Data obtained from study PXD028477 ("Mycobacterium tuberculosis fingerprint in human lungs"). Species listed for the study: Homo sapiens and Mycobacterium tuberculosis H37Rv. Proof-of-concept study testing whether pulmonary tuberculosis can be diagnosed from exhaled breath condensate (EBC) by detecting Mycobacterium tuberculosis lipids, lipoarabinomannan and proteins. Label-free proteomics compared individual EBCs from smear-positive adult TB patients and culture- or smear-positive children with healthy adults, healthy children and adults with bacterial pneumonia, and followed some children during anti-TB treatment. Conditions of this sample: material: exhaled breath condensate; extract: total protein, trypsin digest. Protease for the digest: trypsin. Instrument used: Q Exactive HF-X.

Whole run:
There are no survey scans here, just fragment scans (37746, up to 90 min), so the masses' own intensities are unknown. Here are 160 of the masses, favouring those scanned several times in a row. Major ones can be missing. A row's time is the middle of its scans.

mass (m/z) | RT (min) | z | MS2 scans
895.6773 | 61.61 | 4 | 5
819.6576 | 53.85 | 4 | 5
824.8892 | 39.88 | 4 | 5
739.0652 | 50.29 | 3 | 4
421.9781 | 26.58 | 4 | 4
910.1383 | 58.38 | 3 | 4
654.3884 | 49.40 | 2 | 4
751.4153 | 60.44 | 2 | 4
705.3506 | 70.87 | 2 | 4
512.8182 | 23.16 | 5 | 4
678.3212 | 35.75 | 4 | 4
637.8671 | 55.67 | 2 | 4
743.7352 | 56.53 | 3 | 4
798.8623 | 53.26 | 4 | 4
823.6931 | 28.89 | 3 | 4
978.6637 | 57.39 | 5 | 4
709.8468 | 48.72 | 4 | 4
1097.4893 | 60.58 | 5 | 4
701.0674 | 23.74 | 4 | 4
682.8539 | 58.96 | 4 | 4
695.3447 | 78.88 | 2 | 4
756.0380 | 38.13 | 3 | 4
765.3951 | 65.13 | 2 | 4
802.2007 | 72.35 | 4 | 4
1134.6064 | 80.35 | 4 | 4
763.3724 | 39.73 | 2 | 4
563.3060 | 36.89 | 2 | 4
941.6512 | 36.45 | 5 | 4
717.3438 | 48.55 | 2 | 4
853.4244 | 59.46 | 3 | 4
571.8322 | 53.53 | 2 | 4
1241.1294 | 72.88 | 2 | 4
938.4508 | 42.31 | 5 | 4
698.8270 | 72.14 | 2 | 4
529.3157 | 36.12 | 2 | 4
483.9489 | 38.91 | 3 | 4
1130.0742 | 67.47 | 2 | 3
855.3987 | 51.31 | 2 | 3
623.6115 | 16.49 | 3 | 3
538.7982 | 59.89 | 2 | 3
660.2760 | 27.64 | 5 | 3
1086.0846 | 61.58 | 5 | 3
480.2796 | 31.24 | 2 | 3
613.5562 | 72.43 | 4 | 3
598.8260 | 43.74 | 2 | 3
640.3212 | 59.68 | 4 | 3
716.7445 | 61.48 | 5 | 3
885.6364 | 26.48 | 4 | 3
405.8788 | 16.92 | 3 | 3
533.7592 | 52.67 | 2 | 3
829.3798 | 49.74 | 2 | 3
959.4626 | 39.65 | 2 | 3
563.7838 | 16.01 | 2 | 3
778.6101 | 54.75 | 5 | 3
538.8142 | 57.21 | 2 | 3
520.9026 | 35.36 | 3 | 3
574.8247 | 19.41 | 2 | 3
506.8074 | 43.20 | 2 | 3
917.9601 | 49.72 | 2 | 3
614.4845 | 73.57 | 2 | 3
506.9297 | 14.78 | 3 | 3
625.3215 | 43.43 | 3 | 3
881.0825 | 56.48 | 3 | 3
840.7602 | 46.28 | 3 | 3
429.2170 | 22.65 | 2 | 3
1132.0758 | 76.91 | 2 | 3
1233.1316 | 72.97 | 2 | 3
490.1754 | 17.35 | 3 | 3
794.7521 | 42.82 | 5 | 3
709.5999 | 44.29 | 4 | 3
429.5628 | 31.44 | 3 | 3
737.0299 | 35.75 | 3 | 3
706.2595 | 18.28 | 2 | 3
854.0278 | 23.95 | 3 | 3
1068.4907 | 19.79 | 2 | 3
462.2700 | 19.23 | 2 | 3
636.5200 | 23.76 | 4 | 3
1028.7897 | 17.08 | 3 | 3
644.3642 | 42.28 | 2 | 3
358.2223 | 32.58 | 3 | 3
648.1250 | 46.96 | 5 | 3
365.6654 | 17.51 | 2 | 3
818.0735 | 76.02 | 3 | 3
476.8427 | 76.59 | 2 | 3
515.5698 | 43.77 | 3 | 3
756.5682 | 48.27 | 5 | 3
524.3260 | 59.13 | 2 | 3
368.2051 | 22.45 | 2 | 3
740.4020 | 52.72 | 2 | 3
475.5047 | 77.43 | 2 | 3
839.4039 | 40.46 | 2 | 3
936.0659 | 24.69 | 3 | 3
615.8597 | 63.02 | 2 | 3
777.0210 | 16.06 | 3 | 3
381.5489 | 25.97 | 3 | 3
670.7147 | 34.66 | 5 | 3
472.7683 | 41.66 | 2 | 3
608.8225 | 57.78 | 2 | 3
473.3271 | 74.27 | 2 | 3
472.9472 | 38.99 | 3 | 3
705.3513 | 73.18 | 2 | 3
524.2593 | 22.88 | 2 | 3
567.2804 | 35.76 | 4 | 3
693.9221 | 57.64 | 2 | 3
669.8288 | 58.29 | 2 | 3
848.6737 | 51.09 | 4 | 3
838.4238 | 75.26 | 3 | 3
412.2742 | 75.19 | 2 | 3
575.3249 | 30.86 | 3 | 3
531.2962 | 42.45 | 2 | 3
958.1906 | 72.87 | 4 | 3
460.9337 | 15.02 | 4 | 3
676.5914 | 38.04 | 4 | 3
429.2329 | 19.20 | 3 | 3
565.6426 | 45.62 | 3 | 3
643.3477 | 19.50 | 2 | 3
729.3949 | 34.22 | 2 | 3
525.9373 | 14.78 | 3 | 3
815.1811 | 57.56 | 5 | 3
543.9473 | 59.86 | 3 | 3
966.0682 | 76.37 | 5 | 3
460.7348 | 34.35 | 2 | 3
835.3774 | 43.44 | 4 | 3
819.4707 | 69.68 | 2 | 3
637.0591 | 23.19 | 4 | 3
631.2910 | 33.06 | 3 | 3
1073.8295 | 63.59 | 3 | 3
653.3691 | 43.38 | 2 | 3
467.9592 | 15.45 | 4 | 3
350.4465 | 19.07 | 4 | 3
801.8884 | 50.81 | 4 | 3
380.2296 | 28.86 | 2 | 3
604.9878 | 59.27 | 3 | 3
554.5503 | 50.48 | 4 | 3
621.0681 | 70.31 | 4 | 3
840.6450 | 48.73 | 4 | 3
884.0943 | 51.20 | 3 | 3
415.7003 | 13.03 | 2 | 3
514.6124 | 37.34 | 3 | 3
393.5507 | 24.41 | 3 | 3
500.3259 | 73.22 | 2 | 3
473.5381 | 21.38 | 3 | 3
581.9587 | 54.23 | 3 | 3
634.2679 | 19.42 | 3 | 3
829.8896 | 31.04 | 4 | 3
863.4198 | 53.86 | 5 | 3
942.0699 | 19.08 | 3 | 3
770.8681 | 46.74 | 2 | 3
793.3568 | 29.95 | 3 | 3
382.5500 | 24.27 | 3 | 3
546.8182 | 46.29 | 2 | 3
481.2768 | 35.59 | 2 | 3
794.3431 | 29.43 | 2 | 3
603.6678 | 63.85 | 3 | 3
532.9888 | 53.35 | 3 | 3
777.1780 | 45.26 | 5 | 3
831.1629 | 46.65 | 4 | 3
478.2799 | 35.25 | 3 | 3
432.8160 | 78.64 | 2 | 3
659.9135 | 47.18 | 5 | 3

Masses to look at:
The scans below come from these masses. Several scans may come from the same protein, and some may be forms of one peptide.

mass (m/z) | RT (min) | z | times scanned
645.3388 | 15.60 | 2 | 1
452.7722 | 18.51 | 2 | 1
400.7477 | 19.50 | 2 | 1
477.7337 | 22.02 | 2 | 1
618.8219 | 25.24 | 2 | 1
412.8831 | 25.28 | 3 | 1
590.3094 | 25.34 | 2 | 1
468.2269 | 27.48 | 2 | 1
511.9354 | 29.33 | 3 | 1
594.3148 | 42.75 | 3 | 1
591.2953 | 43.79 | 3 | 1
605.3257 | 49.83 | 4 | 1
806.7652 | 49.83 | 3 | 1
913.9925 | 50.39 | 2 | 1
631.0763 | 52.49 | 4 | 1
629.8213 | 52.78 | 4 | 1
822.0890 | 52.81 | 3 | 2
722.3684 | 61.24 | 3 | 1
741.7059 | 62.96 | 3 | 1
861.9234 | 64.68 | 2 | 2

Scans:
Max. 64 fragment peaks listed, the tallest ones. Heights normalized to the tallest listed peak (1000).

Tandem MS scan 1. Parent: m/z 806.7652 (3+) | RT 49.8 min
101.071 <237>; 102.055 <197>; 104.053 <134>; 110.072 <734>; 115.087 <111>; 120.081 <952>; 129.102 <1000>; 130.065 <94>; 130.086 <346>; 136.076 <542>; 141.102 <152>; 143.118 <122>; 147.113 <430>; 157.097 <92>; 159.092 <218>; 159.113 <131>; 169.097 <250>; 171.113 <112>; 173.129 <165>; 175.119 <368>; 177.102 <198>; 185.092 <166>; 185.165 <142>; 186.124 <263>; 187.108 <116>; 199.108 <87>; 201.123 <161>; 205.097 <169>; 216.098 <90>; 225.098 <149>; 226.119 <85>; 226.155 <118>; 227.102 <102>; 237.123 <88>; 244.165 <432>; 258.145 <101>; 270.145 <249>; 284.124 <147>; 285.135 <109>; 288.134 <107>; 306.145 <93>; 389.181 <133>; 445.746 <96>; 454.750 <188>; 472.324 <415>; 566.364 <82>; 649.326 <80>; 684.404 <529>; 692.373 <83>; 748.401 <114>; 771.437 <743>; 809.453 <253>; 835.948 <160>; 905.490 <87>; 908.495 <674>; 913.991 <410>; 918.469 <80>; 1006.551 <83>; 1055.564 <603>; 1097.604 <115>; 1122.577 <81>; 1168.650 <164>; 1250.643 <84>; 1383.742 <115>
Candidate sequences:
  GFTTK(+57.02)GVTSVSQIFHSPDLAIR - 90%
Source protein: Plasma protease C1 inhibitor (SERPING1, P05155)
Annotation: [(101.07, "imm(Q)"), (110.07, "imm(H)"), (120.08, "imm(F)"), (129.10, "internal GV-CO"), (157.10, "internal GV"), (159.11, "internal SV-CO"), (169.10, "internal SV-H2O"), (173.13, "internal VT-CO"), (175.12, "y1"), (177.10, "a2"), (185.09, "internal SP"), (187.11, "internal SV"), (201.12, "internal VT"), (205.10, "b2"), (216.10, "internal SQ"), (225.10, "internal HS"), (258.15, "internal GVT"), (285.14, "internal FH"), (288.13, "b3-H2O"), (306.15, "b3"), (389.18, "b4-H2O"), (445.75, "y8-H2O²⁺"), (454.75, "y8²⁺"), (472.32, "y4"), (649.33, "b6"), (684.40, "y6"), (692.37, "y12²⁺"), (748.40, "b7"), (771.44, "y7"), (835.95, "y15²⁺"), (908.50, "y8"), (913.99, "y17²⁺"), (918.47, "b9-H2O"), (1006.55, "y18²⁺"), (1055.56, "y9"), (1122.58, "b11"), (1168.65, "y10"), (1250.64, "b12"), (1383.74, "y12")]

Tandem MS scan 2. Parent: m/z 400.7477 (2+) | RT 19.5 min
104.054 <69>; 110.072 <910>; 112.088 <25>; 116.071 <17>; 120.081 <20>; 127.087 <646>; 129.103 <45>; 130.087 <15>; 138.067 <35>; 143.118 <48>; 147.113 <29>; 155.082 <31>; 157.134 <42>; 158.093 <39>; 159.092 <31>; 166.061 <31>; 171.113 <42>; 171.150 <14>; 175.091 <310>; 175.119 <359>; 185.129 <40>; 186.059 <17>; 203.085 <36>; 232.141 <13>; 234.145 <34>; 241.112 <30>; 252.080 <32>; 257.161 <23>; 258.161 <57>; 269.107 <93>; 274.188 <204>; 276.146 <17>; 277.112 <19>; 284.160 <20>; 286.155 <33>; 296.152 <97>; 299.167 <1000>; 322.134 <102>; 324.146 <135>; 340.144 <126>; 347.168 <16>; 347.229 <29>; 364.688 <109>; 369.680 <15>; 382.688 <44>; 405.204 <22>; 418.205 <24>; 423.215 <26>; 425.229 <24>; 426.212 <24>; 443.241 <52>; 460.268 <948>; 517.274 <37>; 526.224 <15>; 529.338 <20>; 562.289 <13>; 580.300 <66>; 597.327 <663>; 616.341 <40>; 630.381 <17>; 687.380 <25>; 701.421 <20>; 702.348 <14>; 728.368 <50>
Candidate sequences:
  VATT(-18.01)VISK - 30%
  VAT(-18.01)TVISK - 10%
The fragments leave the site open.
Source protein: Plasma protease C1 inhibitor (SERPING1, P05155), if the peptide is right
Annotation for the leading candidate: [(129.10, "y1-H2O"), (130.09, "y1-NH3"), (143.12, "a2"), (147.11, "y1"), (171.11, "b2"), (234.15, "y2"), (347.23, "y3"), (529.34, "y5"), (630.38, "y6"), (701.42, "y7")]

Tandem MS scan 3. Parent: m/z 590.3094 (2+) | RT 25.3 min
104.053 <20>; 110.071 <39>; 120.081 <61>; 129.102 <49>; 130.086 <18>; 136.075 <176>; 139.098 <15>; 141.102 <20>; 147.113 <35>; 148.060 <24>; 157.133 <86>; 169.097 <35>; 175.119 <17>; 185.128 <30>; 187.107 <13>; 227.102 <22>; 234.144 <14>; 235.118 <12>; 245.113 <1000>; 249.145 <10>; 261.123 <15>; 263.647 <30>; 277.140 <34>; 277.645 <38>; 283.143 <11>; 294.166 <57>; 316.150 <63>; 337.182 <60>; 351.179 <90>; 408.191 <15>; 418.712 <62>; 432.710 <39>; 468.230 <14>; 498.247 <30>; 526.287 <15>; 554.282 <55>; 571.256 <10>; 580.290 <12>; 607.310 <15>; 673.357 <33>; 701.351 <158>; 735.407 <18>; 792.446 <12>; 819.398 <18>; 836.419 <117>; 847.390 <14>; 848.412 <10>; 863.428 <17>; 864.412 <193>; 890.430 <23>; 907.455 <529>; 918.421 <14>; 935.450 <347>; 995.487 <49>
Candidate sequences:
  AIMEKLEMSK - 90%
Source protein: Plasma protease C1 inhibitor (SERPING1, P05155)
Annotation: [(104.05, "imm(M)"), (129.10, "y1-H2O"), (130.09, "y1-NH3"), (147.11, "y1"), (157.13, "a2"), (185.13, "b2"), (234.14, "y2"), (498.25, "y8²⁺"), (607.31, "y5"), (735.41, "y6"), (995.49, "y8")]

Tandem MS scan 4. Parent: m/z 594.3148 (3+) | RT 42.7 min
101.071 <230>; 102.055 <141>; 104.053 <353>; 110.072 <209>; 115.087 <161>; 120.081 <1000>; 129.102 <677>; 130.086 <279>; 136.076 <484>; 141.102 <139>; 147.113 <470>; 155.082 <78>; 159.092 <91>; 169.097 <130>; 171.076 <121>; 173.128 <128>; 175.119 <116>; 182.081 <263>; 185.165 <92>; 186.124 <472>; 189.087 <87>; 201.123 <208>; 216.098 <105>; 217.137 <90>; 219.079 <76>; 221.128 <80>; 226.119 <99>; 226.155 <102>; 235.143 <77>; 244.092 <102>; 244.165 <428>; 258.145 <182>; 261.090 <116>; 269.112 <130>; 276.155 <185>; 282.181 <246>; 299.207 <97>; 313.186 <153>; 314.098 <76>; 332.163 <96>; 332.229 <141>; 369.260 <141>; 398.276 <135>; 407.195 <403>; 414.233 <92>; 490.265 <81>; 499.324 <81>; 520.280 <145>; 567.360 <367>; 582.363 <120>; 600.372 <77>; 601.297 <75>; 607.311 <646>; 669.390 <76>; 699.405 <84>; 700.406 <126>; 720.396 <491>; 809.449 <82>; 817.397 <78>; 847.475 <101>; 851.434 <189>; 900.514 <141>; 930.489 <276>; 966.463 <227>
Candidate sequences:
  IK(+57.02)VTTSQDMLSIMEK - 30%
  (+57.02)-IKVTTSQDMLSIMEK - 10%
The fragments leave the site open.
Source protein: Plasma protease C1 inhibitor (SERPING1, P05155), if the peptide is right
Annotation for the leading candidate: [(101.07, "imm(Q)"), (102.06, "imm(E)"), (104.05, "imm(M)"), (129.10, "y1-H2O"), (130.09, "y1-NH3"), (141.10, "b2-H2O²⁺"), (147.11, "y1"), (258.15, "y2-H2O"), (276.16, "y2"), (282.18, "b2-NH3"), (299.21, "b2"), (332.16, "internal MLS"), (398.28, "b3"), (407.20, "y3"), (499.32, "b4"), (520.28, "y4"), (582.36, "b5-H2O"), (600.37, "b5"), (607.31, "y5"), (669.39, "b6-H2O"), (720.40, "y6"), (851.43, "y7"), (930.49, "b8"), (966.46, "y8")]

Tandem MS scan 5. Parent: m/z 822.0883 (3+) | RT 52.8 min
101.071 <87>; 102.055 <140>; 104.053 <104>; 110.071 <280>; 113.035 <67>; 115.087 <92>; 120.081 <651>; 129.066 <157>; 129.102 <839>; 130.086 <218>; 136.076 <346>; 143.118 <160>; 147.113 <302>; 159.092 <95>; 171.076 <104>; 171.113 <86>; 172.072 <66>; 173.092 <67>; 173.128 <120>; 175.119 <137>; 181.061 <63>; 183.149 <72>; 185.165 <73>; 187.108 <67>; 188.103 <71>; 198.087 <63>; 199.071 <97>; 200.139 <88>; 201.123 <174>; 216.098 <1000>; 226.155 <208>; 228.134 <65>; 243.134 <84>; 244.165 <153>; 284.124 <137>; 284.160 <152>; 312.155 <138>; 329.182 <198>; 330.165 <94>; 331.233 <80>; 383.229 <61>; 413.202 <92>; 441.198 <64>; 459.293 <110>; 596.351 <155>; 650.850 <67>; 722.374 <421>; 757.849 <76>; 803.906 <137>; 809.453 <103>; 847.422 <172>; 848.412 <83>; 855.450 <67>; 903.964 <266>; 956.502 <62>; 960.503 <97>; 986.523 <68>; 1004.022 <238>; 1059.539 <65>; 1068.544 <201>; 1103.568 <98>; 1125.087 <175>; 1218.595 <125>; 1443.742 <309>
Candidate sequences:
  TNLESILSYPKDFTC(+57.02)VHQALK - 99%
Source protein: Plasma protease C1 inhibitor (SERPING1, P05155)
Annotation: [(101.07, "imm(Q)"), (102.06, "imm(E)"), (110.07, "imm(H)"), (120.08, "imm(F)"), (129.10, "y1-H2O"), (130.09, "y1-NH3"), (136.08, "imm(Y)"), (147.11, "y1"), (173.13, "internal SI-CO"), (188.10, "a2"), (198.09, "b2-H2O"), (199.07, "b2-NH3"), (200.14, "internal NL-CO"), (201.12, "internal SI"), (216.10, "b2"), (226.16, "internal PK"), (228.13, "internal NL"), (243.13, "internal LE"), (312.16, "b3-NH3"), (329.18, "b3"), (330.17, "internal LES"), (331.23, "y3"), (441.20, "b4-NH3"), (459.29, "y4"), (596.35, "y5"), (722.37, "y12²⁺"), (803.91, "y13²⁺"), (847.42, "y14²⁺"), (855.45, "y7"), (903.96, "y15²⁺"), (956.50, "y8"), (960.50, "y16²⁺"), (1004.02, "y17²⁺"), (1059.54, "y18-H2O²⁺"), (1068.54, "y18²⁺"), (1103.57, "y9"), (1125.09, "y19²⁺"), (1218.60, "y10"), (1443.74, "y12")]

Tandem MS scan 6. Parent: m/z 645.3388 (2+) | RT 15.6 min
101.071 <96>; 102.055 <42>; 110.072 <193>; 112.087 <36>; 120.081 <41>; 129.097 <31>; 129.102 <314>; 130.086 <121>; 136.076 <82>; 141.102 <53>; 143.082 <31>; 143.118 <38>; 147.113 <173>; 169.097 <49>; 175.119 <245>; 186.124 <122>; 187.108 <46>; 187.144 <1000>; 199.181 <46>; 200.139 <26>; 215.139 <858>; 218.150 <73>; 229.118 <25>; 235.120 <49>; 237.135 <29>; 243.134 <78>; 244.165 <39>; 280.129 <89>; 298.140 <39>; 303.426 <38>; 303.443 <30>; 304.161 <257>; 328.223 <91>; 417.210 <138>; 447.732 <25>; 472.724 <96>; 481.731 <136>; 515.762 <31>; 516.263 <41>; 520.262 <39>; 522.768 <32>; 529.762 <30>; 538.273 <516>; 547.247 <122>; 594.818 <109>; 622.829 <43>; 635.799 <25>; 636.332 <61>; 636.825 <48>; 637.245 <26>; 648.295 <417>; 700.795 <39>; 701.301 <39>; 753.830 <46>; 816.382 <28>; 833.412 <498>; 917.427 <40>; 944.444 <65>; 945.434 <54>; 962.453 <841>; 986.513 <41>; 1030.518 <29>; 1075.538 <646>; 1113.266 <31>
Candidate sequences:
  TLIEK(+57.02)TNEER - 75%
Source protein: Clusterin (CLU, P10909), if the peptide is right
Annotation: [(102.06, "imm(E)"), (112.09, "imm(R-NH3)"), (175.12, "y1"), (187.14, "a2"), (215.14, "b2"), (243.13, "internal IE"), (304.16, "y2"), (328.22, "b3"), (417.21, "y6²⁺"), (472.72, "y7-H2O²⁺"), (481.73, "y7²⁺"), (529.76, "y8-NH3²⁺"), (538.27, "y8²⁺"), (547.25, "y4"), (594.82, "y9²⁺"), (636.33, "precursor-H2O²⁺"), (636.83, "precursor-NH3²⁺"), (648.30, "y5"), (816.38, "y6-NH3"), (833.41, "y6"), (944.44, "y7-H2O"), (945.43, "y7-NH3"), (962.45, "y7"), (986.51, "b8"), (1075.54, "y8")]

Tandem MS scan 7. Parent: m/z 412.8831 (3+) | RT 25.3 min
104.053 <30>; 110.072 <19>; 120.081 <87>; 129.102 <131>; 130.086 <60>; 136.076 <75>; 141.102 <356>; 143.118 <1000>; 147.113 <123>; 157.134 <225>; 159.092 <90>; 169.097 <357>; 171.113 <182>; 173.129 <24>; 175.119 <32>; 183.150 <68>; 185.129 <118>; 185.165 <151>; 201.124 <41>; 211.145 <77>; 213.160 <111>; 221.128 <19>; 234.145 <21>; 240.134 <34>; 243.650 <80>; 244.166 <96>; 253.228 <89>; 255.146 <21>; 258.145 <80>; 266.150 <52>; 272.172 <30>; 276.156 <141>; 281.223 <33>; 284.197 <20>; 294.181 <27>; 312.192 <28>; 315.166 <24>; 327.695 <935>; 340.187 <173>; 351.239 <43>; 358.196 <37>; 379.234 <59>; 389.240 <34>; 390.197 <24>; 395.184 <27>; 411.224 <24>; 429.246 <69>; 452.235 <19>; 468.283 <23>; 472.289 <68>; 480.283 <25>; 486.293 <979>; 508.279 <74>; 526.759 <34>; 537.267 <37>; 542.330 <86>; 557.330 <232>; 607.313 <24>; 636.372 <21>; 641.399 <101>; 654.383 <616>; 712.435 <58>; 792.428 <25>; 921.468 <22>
Candidate sequences:
  AIMEK(+57.02)LEMSK - 40%
Source protein: Plasma protease C1 inhibitor (SERPING1, P05155), if the peptide is right
Annotation: [(104.05, "imm(M)"), (129.10, "y1-H2O"), (130.09, "y1-NH3"), (147.11, "y1"), (157.13, "a2"), (185.13, "b2"), (234.15, "y2"), (452.24, "y7-H2O²⁺"), (526.76, "y8²⁺"), (607.31, "y5"), (792.43, "y6"), (921.47, "y7")]

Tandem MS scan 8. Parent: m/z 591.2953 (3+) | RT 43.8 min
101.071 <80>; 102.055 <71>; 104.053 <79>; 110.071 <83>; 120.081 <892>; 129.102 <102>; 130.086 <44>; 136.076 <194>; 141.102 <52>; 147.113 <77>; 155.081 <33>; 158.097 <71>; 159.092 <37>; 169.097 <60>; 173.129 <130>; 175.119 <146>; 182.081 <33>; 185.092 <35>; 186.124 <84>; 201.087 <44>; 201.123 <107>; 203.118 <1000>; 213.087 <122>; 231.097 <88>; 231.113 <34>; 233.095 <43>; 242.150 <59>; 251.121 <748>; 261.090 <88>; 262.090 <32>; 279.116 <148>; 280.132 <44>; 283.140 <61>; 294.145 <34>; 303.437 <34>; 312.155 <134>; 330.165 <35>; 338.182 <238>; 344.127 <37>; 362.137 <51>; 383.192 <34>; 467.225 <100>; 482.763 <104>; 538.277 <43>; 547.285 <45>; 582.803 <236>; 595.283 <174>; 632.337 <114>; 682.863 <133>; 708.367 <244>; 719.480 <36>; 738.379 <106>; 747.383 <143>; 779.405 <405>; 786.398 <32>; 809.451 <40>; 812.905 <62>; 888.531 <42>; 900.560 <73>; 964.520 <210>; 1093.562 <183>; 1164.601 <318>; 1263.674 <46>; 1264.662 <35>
Candidate sequences:
  FMETVAEK(+57.02)ALQEYR - 90%
Source protein: Clusterin (CLU, P10909)
Annotation: [(101.07, "imm(Q)"), (102.06, "imm(E)"), (104.05, "imm(M)"), (120.08, "imm(F)"), (136.08, "imm(Y)"), (173.13, "internal TV-CO"), (175.12, "y1"), (201.09, "internal AE"), (201.12, "internal TV"), (213.09, "internal ET-H2O"), (231.10, "internal ET"), (233.10, "internal ME-CO"), (242.15, "internal LQ"), (251.12, "a2"), (261.09, "internal ME"), (279.12, "b2"), (312.16, "internal ETV-H2O"), (330.17, "internal ETV"), (338.18, "y2"), (344.13, "internal MET-H2O"), (362.14, "internal MET"), (467.23, "y3"), (482.76, "y7²⁺"), (538.28, "y8-H2O²⁺"), (547.29, "y8²⁺"), (582.80, "y9²⁺"), (595.28, "y4"), (632.34, "y10²⁺"), (682.86, "y11²⁺"), (708.37, "y5"), (738.38, "y12-H2O²⁺"), (747.38, "y12²⁺"), (779.41, "y6"), (812.91, "y13²⁺"), (964.52, "y7"), (1093.56, "y8"), (1164.60, "y9"), (1263.67, "y10")]

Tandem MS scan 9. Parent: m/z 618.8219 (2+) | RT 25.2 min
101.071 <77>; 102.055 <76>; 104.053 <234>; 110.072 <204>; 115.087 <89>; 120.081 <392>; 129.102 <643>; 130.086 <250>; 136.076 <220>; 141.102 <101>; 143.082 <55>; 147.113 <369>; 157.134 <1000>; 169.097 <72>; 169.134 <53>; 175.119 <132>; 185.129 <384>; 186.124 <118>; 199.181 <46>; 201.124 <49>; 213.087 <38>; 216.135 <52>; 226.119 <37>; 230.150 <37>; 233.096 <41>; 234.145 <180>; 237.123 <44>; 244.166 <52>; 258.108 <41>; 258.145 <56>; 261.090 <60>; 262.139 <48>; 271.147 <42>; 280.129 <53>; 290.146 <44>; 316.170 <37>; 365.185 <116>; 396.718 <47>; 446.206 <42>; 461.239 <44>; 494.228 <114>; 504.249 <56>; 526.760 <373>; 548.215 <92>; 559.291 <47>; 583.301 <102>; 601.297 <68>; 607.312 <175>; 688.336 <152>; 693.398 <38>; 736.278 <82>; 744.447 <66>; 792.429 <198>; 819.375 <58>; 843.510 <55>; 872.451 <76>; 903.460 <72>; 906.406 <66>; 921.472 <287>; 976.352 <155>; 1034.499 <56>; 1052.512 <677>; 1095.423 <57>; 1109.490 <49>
Against scan 3, this peptide measures about 57.03 Da heavier. Recurring here: scan 3's b2, y1, y2 and y5. Shifted by that mass, divided by the ion's charge: scan 3's y6 to 792.43, y8 to 1052.51, y8²⁺ to 526.76.
Candidate sequences:
  AIMEK(+57.02)LEMSK - 90%
Source protein: Plasma protease C1 inhibitor (SERPING1, P05155)
Annotation: [(102.06, "imm(E)"), (104.05, "imm(M)"), (129.10, "y1-H2O"), (130.09, "y1-NH3"), (147.11, "y1"), (157.13, "a2"), (185.13, "b2"), (216.14, "y2-H2O"), (233.10, "internal ME-CO"), (234.15, "y2"), (261.09, "internal ME"), (316.17, "b3"), (365.19, "y3"), (396.72, "y6²⁺"), (446.21, "internal MEK(+57.02)"), (461.24, "y7²⁺"), (494.23, "y4"), (526.76, "y8²⁺"), (559.29, "internal IMEK(+57.02)"), (583.30, "y9²⁺"), (607.31, "y5"), (792.43, "y6"), (872.45, "b7"), (903.46, "y7-H2O"), (921.47, "y7"), (1034.50, "y8-H2O"), (1052.51, "y8")]

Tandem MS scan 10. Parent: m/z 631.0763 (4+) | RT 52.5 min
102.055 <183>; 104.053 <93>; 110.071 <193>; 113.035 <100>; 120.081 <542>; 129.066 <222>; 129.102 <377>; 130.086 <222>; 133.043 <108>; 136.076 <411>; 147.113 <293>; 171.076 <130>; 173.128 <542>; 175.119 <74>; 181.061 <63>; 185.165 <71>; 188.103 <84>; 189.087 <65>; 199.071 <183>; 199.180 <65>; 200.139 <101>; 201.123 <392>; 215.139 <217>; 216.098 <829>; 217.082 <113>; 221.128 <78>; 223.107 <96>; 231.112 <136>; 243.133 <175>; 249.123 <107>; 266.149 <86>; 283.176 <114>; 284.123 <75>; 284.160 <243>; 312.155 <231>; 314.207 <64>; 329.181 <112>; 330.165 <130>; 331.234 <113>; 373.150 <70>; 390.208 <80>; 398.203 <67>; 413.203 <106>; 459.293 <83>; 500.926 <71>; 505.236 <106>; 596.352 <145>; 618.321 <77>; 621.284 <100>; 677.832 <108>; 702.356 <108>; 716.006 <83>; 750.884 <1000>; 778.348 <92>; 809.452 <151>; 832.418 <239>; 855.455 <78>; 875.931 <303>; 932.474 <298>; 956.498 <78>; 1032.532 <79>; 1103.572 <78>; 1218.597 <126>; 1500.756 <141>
Compared with scan 5, the neutral mass is about 57.03 Da heavier. Shared peaks include scan 5's y1, y3, y4, y5, y7, y8, y9 and y10. Moved by the same mass, divided by the ion's charge: that scan's y12 to 1500.76, y12²⁺ to 750.88, y13²⁺ to 832.42, y14²⁺ to 875.93, y15²⁺ to 932.47.
Candidate sequences:
  TNLESILSYPK(+57.02)DFTC(+57.02)VHQALK - 90%
Source protein: Plasma protease C1 inhibitor (SERPING1, P05155)
Annotation: [(102.06, "imm(E)"), (110.07, "imm(H)"), (120.08, "imm(F)"), (129.10, "y1-H2O"), (130.09, "y1-NH3"), (133.04, "imm(C(cam))"), (136.08, "imm(Y)"), (147.11, "y1"), (173.13, "internal SI-CO"), (188.10, "a2"), (189.09, "internal ES-CO"), (199.07, "b2-NH3"), (201.12, "internal SI"), (215.14, "internal LE-CO"), (216.10, "b2"), (217.08, "internal ES"), (221.13, "internal FT-CO"), (231.11, "internal FT-H2O"), (243.13, "internal LE"), (249.12, "internal FT"), (283.18, "internal PK(+57.02)"), (312.16, "b3-NH3"), (314.21, "y3-NH3"), (329.18, "b3"), (330.17, "internal LES"), (331.23, "y3"), (398.20, "internal PK(+57.02)D"), (459.29, "y4"), (500.93, "y12³⁺"), (596.35, "y5"), (702.36, "y11²⁺"), (750.88, "y12²⁺"), (832.42, "y13²⁺"), (855.46, "y7"), (875.93, "y14²⁺"), (932.47, "y15²⁺"), (956.50, "y8"), (1032.53, "y17²⁺"), (1103.57, "y9"), (1218.60, "y10"), (1500.76, "y12")]

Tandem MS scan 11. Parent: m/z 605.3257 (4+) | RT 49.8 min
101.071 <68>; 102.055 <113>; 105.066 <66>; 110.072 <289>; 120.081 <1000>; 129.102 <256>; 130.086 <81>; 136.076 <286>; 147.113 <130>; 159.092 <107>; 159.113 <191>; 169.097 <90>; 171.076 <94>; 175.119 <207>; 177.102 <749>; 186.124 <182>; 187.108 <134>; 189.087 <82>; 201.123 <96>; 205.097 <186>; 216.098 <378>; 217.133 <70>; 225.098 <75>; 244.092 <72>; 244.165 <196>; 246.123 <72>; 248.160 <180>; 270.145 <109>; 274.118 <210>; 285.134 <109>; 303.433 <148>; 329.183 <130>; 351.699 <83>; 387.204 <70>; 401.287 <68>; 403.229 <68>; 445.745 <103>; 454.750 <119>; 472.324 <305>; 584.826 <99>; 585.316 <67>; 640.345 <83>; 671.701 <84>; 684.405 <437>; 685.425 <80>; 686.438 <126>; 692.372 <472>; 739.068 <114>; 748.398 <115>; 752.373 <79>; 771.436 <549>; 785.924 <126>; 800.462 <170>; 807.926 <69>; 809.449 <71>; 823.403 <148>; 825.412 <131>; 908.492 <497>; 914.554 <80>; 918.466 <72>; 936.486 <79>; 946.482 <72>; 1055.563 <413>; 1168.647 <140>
Same neutral mass as scan 1, at another charge and at about the same time. Shared peaks include that scan's y4, y6, y7, y8, y8²⁺, y9, y10 and y12²⁺.
Candidate sequences:
  GFTTK(+57.02)GVTSVSQIFHSPDLAIR - 70%
Source protein: Plasma protease C1 inhibitor (SERPING1, P05155), if the peptide is right
Annotation: [(101.07, "imm(Q)"), (110.07, "imm(H)"), (120.08, "imm(F)"), (159.11, "internal SV-CO"), (169.10, "internal SV-H2O"), (171.08, "internal TS-H2O"), (175.12, "y1"), (177.10, "a2"), (187.11, "internal SV"), (189.09, "internal TS"), (201.12, "internal VT"), (205.10, "b2"), (216.10, "internal SQ"), (225.10, "internal HS"), (285.13, "internal FH"), (329.18, "internal SQI"), (445.75, "y8-H2O²⁺"), (454.75, "y8²⁺"), (472.32, "y4"), (584.83, "y10²⁺"), (640.35, "y11-NH3²⁺"), (684.41, "y6"), (692.37, "y12²⁺"), (748.40, "b7"), (771.44, "y7"), (908.49, "y8"), (918.47, "b9-H2O"), (936.49, "b9"), (1055.56, "y9"), (1168.65, "y10")]

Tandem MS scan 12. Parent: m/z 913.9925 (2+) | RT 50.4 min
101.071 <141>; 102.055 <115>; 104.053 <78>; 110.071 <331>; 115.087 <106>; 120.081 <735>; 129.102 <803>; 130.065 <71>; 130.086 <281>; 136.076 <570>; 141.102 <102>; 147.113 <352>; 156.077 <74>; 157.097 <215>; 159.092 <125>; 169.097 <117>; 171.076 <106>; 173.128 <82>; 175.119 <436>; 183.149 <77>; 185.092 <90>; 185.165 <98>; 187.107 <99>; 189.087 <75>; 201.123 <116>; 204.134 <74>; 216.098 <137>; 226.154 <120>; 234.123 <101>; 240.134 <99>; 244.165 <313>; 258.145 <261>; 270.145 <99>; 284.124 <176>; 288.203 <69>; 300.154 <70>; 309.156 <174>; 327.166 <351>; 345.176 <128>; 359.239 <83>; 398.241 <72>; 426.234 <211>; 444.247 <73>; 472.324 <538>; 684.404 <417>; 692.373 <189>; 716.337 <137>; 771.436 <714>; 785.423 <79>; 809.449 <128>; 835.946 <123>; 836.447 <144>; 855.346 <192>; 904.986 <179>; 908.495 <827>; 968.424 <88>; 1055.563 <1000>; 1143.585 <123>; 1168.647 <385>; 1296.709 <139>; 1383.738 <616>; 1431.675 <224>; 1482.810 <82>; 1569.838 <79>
Compared with scan 1, this peptide measures about 591.30 Da lighter. The peaks in common include scan 1's y6, y7, y8, y9, y10, y12, y12²⁺ and y15²⁺. Shifted by that mass: scan 1's b7 to 157.10 (b2 here).
Candidate sequences:
  GVTSVSQIFHSPDLAIR - 99%
Source protein: Plasma protease C1 inhibitor (SERPING1, P05155)
Annotation: [(101.07, "imm(Q)"), (110.07, "imm(H)"), (120.08, "imm(F)"), (129.10, "a2"), (157.10, "b2"), (169.10, "internal SV-H2O"), (171.08, "internal TS-H2O"), (173.13, "internal VT-CO"), (175.12, "y1"), (185.09, "internal SP"), (187.11, "internal SV"), (189.09, "internal TS"), (201.12, "internal VT"), (216.10, "internal SQ"), (240.13, "b3-H2O"), (258.15, "b3"), (288.20, "y2"), (300.15, "internal DLA"), (327.17, "b4-H2O"), (345.18, "b4"), (359.24, "y3"), (426.23, "b5-H2O"), (444.25, "b5"), (472.32, "y4"), (684.40, "y6"), (692.37, "y12²⁺"), (771.44, "y7"), (785.42, "y14²⁺"), (835.95, "y15²⁺"), (836.45, "y15²⁺+i"), (904.99, "precursor-H2O²⁺"), (908.50, "y8"), (1055.56, "y9"), (1143.59, "b11"), (1168.65, "y10"), (1296.71, "y11"), (1383.74, "y12"), (1482.81, "y13"), (1569.84, "y14")]

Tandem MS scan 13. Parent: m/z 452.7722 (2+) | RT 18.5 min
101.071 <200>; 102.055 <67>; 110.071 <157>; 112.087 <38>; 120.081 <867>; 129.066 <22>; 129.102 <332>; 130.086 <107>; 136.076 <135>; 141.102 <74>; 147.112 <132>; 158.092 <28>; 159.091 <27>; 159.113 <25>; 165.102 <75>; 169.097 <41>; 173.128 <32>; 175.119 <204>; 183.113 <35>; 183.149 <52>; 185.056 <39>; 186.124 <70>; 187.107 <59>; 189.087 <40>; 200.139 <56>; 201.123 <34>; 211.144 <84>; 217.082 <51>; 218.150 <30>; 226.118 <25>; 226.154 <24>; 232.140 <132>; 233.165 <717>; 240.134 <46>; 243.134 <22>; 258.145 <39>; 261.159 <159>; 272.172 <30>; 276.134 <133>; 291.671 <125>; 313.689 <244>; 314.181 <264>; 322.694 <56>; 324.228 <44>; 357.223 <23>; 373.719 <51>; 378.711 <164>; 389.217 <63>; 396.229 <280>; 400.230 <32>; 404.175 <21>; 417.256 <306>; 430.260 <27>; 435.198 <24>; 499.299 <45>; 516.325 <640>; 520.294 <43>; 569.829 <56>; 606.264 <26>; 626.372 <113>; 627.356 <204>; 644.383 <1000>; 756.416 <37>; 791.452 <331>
Candidate sequences:
  LFQVK(+57.02)GR - 90%
Source protein: Gelsolin (GSN, P06396)
Annotation: [(101.07, "imm(Q)"), (112.09, "imm(R-NH3)"), (120.08, "imm(F)"), (158.09, "y1-NH3"), (175.12, "y1"), (232.14, "y2"), (233.17, "a2"), (261.16, "b2"), (276.13, "internal FQ"), (314.18, "y5-NH3²⁺"), (322.69, "y5²⁺"), (389.22, "b3"), (396.23, "y6²⁺"), (400.23, "y3-NH3"), (417.26, "y3"), (499.30, "y4-NH3"), (516.33, "y4"), (627.36, "y5-NH3"), (644.38, "y5"), (791.45, "y6")]

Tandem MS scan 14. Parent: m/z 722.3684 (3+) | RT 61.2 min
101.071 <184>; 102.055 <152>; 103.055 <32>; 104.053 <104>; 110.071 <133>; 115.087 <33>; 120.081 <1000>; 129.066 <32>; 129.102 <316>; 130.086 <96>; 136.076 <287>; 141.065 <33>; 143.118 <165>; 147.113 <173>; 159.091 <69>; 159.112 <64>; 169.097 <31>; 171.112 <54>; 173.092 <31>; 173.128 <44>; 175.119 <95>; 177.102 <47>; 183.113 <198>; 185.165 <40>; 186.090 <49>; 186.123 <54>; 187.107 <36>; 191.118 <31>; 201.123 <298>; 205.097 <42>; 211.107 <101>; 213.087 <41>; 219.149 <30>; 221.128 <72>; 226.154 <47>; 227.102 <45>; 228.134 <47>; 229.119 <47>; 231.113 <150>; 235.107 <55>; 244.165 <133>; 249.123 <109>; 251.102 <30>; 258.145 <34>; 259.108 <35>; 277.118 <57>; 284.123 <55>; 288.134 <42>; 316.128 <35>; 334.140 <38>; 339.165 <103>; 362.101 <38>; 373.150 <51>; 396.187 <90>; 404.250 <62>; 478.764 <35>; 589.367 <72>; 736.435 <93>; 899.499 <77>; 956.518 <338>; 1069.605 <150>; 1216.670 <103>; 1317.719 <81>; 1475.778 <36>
Candidate sequences:
  EVQGFESATFLGYFK(+57.02)SGLK - 90%
Source protein: Gelsolin (GSN, P06396)
Annotation: [(101.07, "imm(Q)"), (102.06, "a1"), (120.08, "imm(F)"), (129.10, "y1-H2O"), (130.09, "y1-NH3"), (136.08, "imm(Y)"), (143.12, "internal LG-CO"), (147.11, "y1"), (159.11, "y3²⁺"), (171.11, "internal LG"), (173.09, "internal AT"), (177.10, "internal GF-CO"), (201.12, "a2"), (205.10, "internal GF"), (211.11, "b2-H2O"), (221.13, "internal TF-CO"), (228.13, "internal VQ"), (229.12, "b2"), (231.11, "internal TF-H2O"), (249.12, "internal TF"), (258.15, "internal SGL"), (259.11, "internal FE-H2O"), (277.12, "internal FE"), (316.13, "internal GFE-H2O"), (334.14, "internal GFE"), (339.17, "b3-H2O"), (396.19, "b4-H2O"), (404.25, "y4"), (478.76, "y8²⁺"), (589.37, "y5"), (736.44, "y6"), (899.50, "y7"), (956.52, "y8"), (1069.61, "y9"), (1216.67, "y10"), (1317.72, "y11"), (1475.78, "y13")]

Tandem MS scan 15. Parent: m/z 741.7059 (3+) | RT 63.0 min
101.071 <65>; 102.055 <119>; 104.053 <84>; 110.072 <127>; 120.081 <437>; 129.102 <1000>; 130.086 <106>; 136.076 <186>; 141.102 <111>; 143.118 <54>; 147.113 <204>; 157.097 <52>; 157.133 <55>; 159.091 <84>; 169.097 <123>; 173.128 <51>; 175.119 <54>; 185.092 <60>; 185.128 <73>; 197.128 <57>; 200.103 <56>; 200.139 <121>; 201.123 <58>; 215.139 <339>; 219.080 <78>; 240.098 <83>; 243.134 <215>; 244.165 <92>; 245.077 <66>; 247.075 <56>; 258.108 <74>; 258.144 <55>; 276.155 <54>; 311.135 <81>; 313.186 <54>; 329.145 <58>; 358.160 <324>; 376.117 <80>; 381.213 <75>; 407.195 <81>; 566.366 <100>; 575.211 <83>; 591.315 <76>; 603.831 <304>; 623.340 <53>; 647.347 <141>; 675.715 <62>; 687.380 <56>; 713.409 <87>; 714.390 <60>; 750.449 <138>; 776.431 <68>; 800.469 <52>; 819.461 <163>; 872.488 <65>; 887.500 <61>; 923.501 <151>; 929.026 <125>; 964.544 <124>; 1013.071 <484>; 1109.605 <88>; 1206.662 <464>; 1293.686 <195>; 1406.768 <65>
Candidate sequences:
  LEDMEQALSPSVFK(+57.02)AIMEK - 90%
Source protein: Plasma protease C1 inhibitor (SERPING1, P05155)
Annotation: [(101.07, "imm(Q)"), (102.06, "imm(E)"), (104.05, "imm(M)"), (120.08, "imm(F)"), (129.10, "y1-H2O"), (130.09, "y1-NH3"), (147.11, "y1"), (157.10, "internal SP-CO"), (157.13, "internal AL-CO"), (173.13, "internal LS-CO"), (185.09, "internal SP"), (185.13, "internal AL"), (200.10, "internal QA"), (201.12, "internal LS"), (215.14, "a2"), (219.08, "internal DM-CO"), (240.10, "internal EQ-H2O"), (243.13, "b2"), (245.08, "internal ED"), (247.08, "internal DM"), (258.11, "internal EQ"), (258.14, "y2-H2O"), (276.16, "y2"), (311.14, "internal EQA-H2O"), (313.19, "internal QAL"), (329.15, "internal EQA"), (358.16, "b3"), (376.12, "internal EDM"), (407.20, "y3"), (591.32, "y5"), (603.83, "y10²⁺"), (647.35, "y11²⁺"), (687.38, "internal PSVFK(+57.02)A"), (776.43, "y6"), (923.50, "y7"), (1109.61, "y9"), (1206.66, "y10"), (1293.69, "y11"), (1406.77, "y12")]

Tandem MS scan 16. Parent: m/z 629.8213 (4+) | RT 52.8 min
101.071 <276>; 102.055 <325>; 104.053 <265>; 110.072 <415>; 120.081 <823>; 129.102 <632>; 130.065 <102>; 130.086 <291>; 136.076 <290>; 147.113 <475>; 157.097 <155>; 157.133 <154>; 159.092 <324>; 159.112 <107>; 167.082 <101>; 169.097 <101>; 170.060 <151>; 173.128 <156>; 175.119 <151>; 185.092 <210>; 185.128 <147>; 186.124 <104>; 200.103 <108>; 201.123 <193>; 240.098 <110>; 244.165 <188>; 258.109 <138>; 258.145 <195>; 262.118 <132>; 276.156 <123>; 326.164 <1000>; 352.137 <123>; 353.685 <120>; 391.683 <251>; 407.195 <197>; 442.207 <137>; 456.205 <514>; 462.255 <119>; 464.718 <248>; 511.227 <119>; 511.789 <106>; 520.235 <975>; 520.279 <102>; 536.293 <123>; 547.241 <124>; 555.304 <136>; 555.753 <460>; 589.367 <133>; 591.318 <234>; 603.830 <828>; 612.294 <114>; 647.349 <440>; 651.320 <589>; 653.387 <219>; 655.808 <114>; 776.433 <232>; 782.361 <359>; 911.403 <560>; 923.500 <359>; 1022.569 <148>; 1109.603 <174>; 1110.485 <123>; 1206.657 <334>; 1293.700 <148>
Compared with scan 15, the neutral mass is about 293.16 Da heavier. Recurring here: that scan's y3, y5, y6, y7, y9, y10, y10²⁺ and y11²⁺. Moved by the same mass: that scan's b2 to 536.29 (b4 here), b3 to 651.32 (b5 here).
Candidate sequences:
  HRLEDMEQALSPSVFK(+57.02)AIMEK - 90%
Source protein: Plasma protease C1 inhibitor (SERPING1, P05155)
Annotation: [(101.07, "imm(Q)"), (102.06, "imm(E)"), (104.05, "imm(M)"), (110.07, "imm(H)"), (120.08, "imm(F)"), (129.10, "y1-H2O"), (130.09, "y1-NH3"), (147.11, "y1"), (157.10, "internal SP-CO"), (157.13, "internal AL-CO"), (167.08, "internal SP-H2O"), (173.13, "internal LS-CO"), (185.09, "internal SP"), (185.13, "internal AL"), (200.10, "internal QA"), (201.12, "internal LS"), (240.10, "internal EQ-H2O"), (258.11, "internal EQ"), (258.15, "y2-H2O"), (276.16, "y2"), (326.16, "b5²⁺"), (391.68, "b6²⁺"), (407.20, "y3"), (456.21, "b7²⁺"), (462.26, "y7²⁺"), (511.23, "b8-H2O²⁺"), (511.79, "y8²⁺"), (520.24, "b8²⁺"), (520.28, "y4"), (536.29, "b4"), (547.24, "b9-NH3²⁺"), (555.30, "y9²⁺"), (555.75, "b9²⁺"), (591.32, "y5"), (603.83, "y10²⁺"), (612.29, "b10²⁺"), (647.35, "y11²⁺"), (651.32, "b5"), (655.81, "b11²⁺"), (776.43, "y6"), (782.36, "b6"), (911.40, "b7"), (923.50, "y7"), (1022.57, "y8"), (1109.60, "y9"), (1206.66, "y10")]

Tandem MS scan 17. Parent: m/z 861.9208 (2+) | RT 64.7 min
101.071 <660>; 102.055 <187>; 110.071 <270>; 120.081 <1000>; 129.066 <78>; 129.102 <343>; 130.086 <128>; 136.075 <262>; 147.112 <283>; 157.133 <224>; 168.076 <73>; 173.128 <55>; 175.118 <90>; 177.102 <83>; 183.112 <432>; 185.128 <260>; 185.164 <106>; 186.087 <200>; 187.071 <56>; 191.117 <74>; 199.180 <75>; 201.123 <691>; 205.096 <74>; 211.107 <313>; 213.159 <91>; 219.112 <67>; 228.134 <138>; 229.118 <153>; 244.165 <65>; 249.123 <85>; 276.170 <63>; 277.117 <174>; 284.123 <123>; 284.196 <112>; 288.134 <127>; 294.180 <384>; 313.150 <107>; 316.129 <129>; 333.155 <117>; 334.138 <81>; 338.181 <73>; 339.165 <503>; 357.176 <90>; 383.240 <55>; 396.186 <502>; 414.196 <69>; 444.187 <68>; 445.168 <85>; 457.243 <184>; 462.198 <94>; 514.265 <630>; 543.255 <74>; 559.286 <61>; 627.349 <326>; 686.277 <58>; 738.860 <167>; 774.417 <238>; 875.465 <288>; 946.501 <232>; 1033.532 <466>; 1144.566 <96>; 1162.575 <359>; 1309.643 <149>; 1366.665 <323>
Compared with scan 14, this peptide measures about 442.26 Da lighter. Shared peaks include scan 14's b2 and y1. Moved by the same mass: that scan's y6 to 294.18 (y2 here), y7 to 457.24 (y3 here), y8 to 514.27 (y4 here), y9 to 627.35 (y5 here), y10 to 774.42 (y6 here).
Candidate sequences:
  EVQGFESATFLGYFK - 99%
Source protein: Gelsolin (GSN, P06396)
Annotation: [(101.07, "imm(Q)"), (102.06, "a1"), (120.08, "imm(F)"), (129.10, "y1-H2O"), (130.09, "y1-NH3"), (136.08, "imm(Y)"), (147.11, "y1"), (177.10, "internal GF-CO"), (186.09, "internal QG"), (201.12, "a2"), (205.10, "internal GF"), (211.11, "b2-H2O"), (228.13, "internal VQ"), (229.12, "b2"), (249.12, "internal TF"), (276.17, "y2-H2O"), (277.12, "internal FE"), (294.18, "y2"), (316.13, "internal GFE-H2O"), (333.16, "internal QGF"), (334.14, "internal GFE"), (339.17, "b3-H2O"), (357.18, "b3"), (396.19, "b4-H2O"), (414.20, "b4"), (457.24, "y3"), (462.20, "internal QGFE"), (514.27, "y4"), (543.26, "b5-H2O"), (627.35, "y5"), (738.86, "y13-H2O²⁺"), (774.42, "y6"), (875.47, "y7"), (946.50, "y8"), (1033.53, "y9"), (1144.57, "y10-H2O"), (1162.58, "y10"), (1309.64, "y11"), (1366.67, "y12")]

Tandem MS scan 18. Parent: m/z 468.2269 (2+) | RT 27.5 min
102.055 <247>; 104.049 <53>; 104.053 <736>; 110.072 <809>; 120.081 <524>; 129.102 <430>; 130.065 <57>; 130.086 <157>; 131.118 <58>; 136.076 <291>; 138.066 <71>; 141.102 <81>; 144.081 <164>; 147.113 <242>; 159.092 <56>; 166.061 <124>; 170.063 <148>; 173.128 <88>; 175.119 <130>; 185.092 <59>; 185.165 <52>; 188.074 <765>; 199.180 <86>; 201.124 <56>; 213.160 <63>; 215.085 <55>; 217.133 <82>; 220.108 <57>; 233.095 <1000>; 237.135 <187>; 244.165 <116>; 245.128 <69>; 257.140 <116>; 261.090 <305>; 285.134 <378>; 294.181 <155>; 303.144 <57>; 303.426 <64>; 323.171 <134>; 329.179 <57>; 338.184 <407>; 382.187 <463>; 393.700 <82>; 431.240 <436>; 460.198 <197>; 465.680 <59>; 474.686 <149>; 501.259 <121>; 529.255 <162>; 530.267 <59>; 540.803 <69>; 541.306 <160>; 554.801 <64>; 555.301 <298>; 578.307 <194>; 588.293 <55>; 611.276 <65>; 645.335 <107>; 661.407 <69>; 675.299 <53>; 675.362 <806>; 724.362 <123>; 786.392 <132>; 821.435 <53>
Candidate sequences:
  MEPFHFK - 98%
Source protein: Plasma protease C1 inhibitor (SERPING1, P05155)
Annotation: [(102.06, "imm(E)"), (104.05, "imm(M)"), (110.07, "imm(H)"), (120.08, "imm(F)"), (129.10, "y1-H2O"), (130.09, "y1-NH3"), (147.11, "y1"), (217.13, "internal PF-CO"), (233.10, "a2"), (245.13, "internal PF"), (257.14, "internal FH-CO"), (261.09, "b2"), (285.13, "internal FH"), (294.18, "y2"), (338.18, "y5²⁺"), (382.19, "internal PFH"), (393.70, "y6-H2O²⁺"), (431.24, "y3"), (529.26, "internal PFHF"), (578.31, "y4"), (675.36, "y5"), (786.39, "y6-H2O")]

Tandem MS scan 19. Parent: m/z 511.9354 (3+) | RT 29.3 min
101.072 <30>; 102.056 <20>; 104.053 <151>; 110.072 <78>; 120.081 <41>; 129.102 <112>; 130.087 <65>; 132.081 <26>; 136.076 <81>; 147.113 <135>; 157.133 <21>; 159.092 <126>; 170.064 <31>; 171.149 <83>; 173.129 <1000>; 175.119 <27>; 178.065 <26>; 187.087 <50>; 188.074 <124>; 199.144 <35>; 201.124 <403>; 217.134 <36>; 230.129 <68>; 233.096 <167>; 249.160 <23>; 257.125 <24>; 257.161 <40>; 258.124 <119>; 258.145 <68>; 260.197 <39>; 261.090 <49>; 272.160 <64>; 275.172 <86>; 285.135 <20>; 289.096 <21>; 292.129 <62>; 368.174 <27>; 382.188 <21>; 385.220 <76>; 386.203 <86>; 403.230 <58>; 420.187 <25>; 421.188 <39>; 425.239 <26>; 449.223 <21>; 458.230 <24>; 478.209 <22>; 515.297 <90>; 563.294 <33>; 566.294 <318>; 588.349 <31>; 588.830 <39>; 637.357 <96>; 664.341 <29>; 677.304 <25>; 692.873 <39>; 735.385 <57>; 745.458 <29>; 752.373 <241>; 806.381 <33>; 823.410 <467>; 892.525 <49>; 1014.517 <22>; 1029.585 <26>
Compared with scan 18, this peptide measures about 598.35 Da heavier. The peaks in common include scan 18's b2 and y1. Shifted by that mass, divided by the ion's charge: scan 18's y2 to 892.53 (y7 here), y3 to 1029.59 (y8 here), y5²⁺ to 637.36 (y10²⁺ here).
Candidate sequences:
  MEPFHFK(+57.02)NSVIK - 70%
Source protein: Plasma protease C1 inhibitor (SERPING1, P05155), if the peptide is right
Annotation: [(102.06, "imm(E)"), (104.05, "imm(M)"), (110.07, "imm(H)"), (120.08, "imm(F)"), (129.10, "y1-H2O"), (130.09, "y1-NH3"), (147.11, "y1"), (233.10, "a2"), (260.20, "y2"), (261.09, "b2"), (272.16, "y5-NH3²⁺"), (382.19, "internal PFH"), (425.24, "y10³⁺"), (515.30, "y8²⁺"), (588.83, "y9²⁺"), (637.36, "y10²⁺"), (692.87, "y11-H2O²⁺"), (745.46, "y6"), (892.53, "y7"), (1029.59, "y8")]

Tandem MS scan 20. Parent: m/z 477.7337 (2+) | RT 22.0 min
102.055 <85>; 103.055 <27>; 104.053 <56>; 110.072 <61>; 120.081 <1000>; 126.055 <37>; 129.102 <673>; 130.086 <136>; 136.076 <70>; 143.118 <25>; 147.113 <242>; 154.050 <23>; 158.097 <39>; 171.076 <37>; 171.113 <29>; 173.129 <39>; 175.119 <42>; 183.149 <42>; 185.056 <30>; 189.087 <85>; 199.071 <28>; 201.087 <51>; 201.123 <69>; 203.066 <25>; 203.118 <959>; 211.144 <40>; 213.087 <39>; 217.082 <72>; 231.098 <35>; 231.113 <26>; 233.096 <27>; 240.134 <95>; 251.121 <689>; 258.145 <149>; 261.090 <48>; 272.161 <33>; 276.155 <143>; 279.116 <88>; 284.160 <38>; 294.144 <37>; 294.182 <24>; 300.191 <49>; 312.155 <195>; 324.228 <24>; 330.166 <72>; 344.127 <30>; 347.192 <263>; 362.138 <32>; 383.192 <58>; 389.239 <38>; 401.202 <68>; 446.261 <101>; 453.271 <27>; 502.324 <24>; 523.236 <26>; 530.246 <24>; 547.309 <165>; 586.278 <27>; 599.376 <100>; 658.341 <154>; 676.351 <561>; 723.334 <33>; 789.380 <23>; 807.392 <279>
Against scan 8, the neutral mass is about 817.41 Da lighter. Shared peaks include scan 8's b2. Shifted by that mass: that scan's y7 to 147.11 (y1 here), y8 to 276.16 (y2 here), y9 to 347.19 (y3 here), y10 to 446.26 (y4 here).
Candidate sequences:
  FMETVAEK - 99%
Source protein: Clusterin (CLU, P10909)
Annotation: [(102.06, "imm(E)"), (104.05, "imm(M)"), (120.08, "imm(F)"), (129.10, "y1-H2O"), (130.09, "y1-NH3"), (143.12, "internal VA-CO"), (147.11, "y1"), (171.11, "internal VA"), (173.13, "internal TV-CO"), (201.09, "internal AE"), (201.12, "internal TV"), (213.09, "internal ET-H2O"), (231.10, "internal ET"), (233.10, "internal ME-CO"), (251.12, "a2"), (258.15, "y2-H2O"), (261.09, "internal ME"), (272.16, "internal TVA"), (276.16, "y2"), (279.12, "b2"), (330.17, "y3-NH3"), (344.13, "internal MET-H2O"), (347.19, "y3"), (362.14, "internal MET"), (401.20, "internal ETVA"), (446.26, "y4"), (547.31, "y5"), (658.34, "y6-H2O"), (676.35, "y6"), (789.38, "y7-H2O"), (807.39, "y7")]

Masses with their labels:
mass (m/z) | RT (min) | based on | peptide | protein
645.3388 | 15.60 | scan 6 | TLIEK(+57.02)TNEER (uncertain) | CLU, if the peptide is right
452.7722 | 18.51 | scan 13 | LFQVK(+57.02)GR | GSN
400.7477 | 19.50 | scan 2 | VATT(-18.01)VISK (only a guess) | SERPING1, if the peptide is right
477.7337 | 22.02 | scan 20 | FMETVAEK | CLU
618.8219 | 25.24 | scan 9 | AIMEK(+57.02)LEMSK | SERPING1
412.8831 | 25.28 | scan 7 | AIMEK(+57.02)LEMSK (only a guess) | SERPING1, if the peptide is right
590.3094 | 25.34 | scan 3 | AIMEKLEMSK | SERPING1
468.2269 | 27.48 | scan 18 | MEPFHFK | SERPING1
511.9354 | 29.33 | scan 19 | MEPFHFK(+57.02)NSVIK (uncertain) | SERPING1, if the peptide is right
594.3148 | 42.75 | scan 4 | IK(+57.02)VTTSQDMLSIMEK (only a guess) | SERPING1, if the peptide is right
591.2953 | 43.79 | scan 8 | FMETVAEK(+57.02)ALQEYR | CLU
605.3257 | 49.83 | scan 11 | GFTTK(+57.02)GVTSVSQIFHSPDLAIR (uncertain) | SERPING1, if the peptide is right
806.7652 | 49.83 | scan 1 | GFTTK(+57.02)GVTSVSQIFHSPDLAIR | SERPING1
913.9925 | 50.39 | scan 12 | GVTSVSQIFHSPDLAIR | SERPING1
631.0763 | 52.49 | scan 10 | TNLESILSYPK(+57.02)DFTC(+57.02)VHQALK | SERPING1
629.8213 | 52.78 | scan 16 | HRLEDMEQALSPSVFK(+57.02)AIMEK | SERPING1
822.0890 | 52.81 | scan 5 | TNLESILSYPKDFTC(+57.02)VHQALK | SERPING1
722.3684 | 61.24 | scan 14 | EVQGFESATFLGYFK(+57.02)SGLK | GSN
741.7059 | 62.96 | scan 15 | LEDMEQALSPSVFK(+57.02)AIMEK | SERPING1
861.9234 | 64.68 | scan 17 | EVQGFESATFLGYFK | GSN

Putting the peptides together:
- Scans 1, 3, 5, 9, 10, 12, 15, 16 and 18: 7 peptides of Plasma protease C1 inhibitor (SERPING1, P05155). These scans cover residues 191-233, 310-316 and 365-390 of its 500 residues. Scans 2, 4, 7, 11 and 19 may belong here too.
- Scans 8 and 20: 2 peptides of Clusterin (CLU, P10909). These scans cover residues 430-443 of its 449 residues. Scan 6 may belong here too.
- Scans 13, 14 and 17: 3 peptides of Gelsolin (GSN, P06396). These scans cover residues 148-166 and 189-195 of its 782 residues.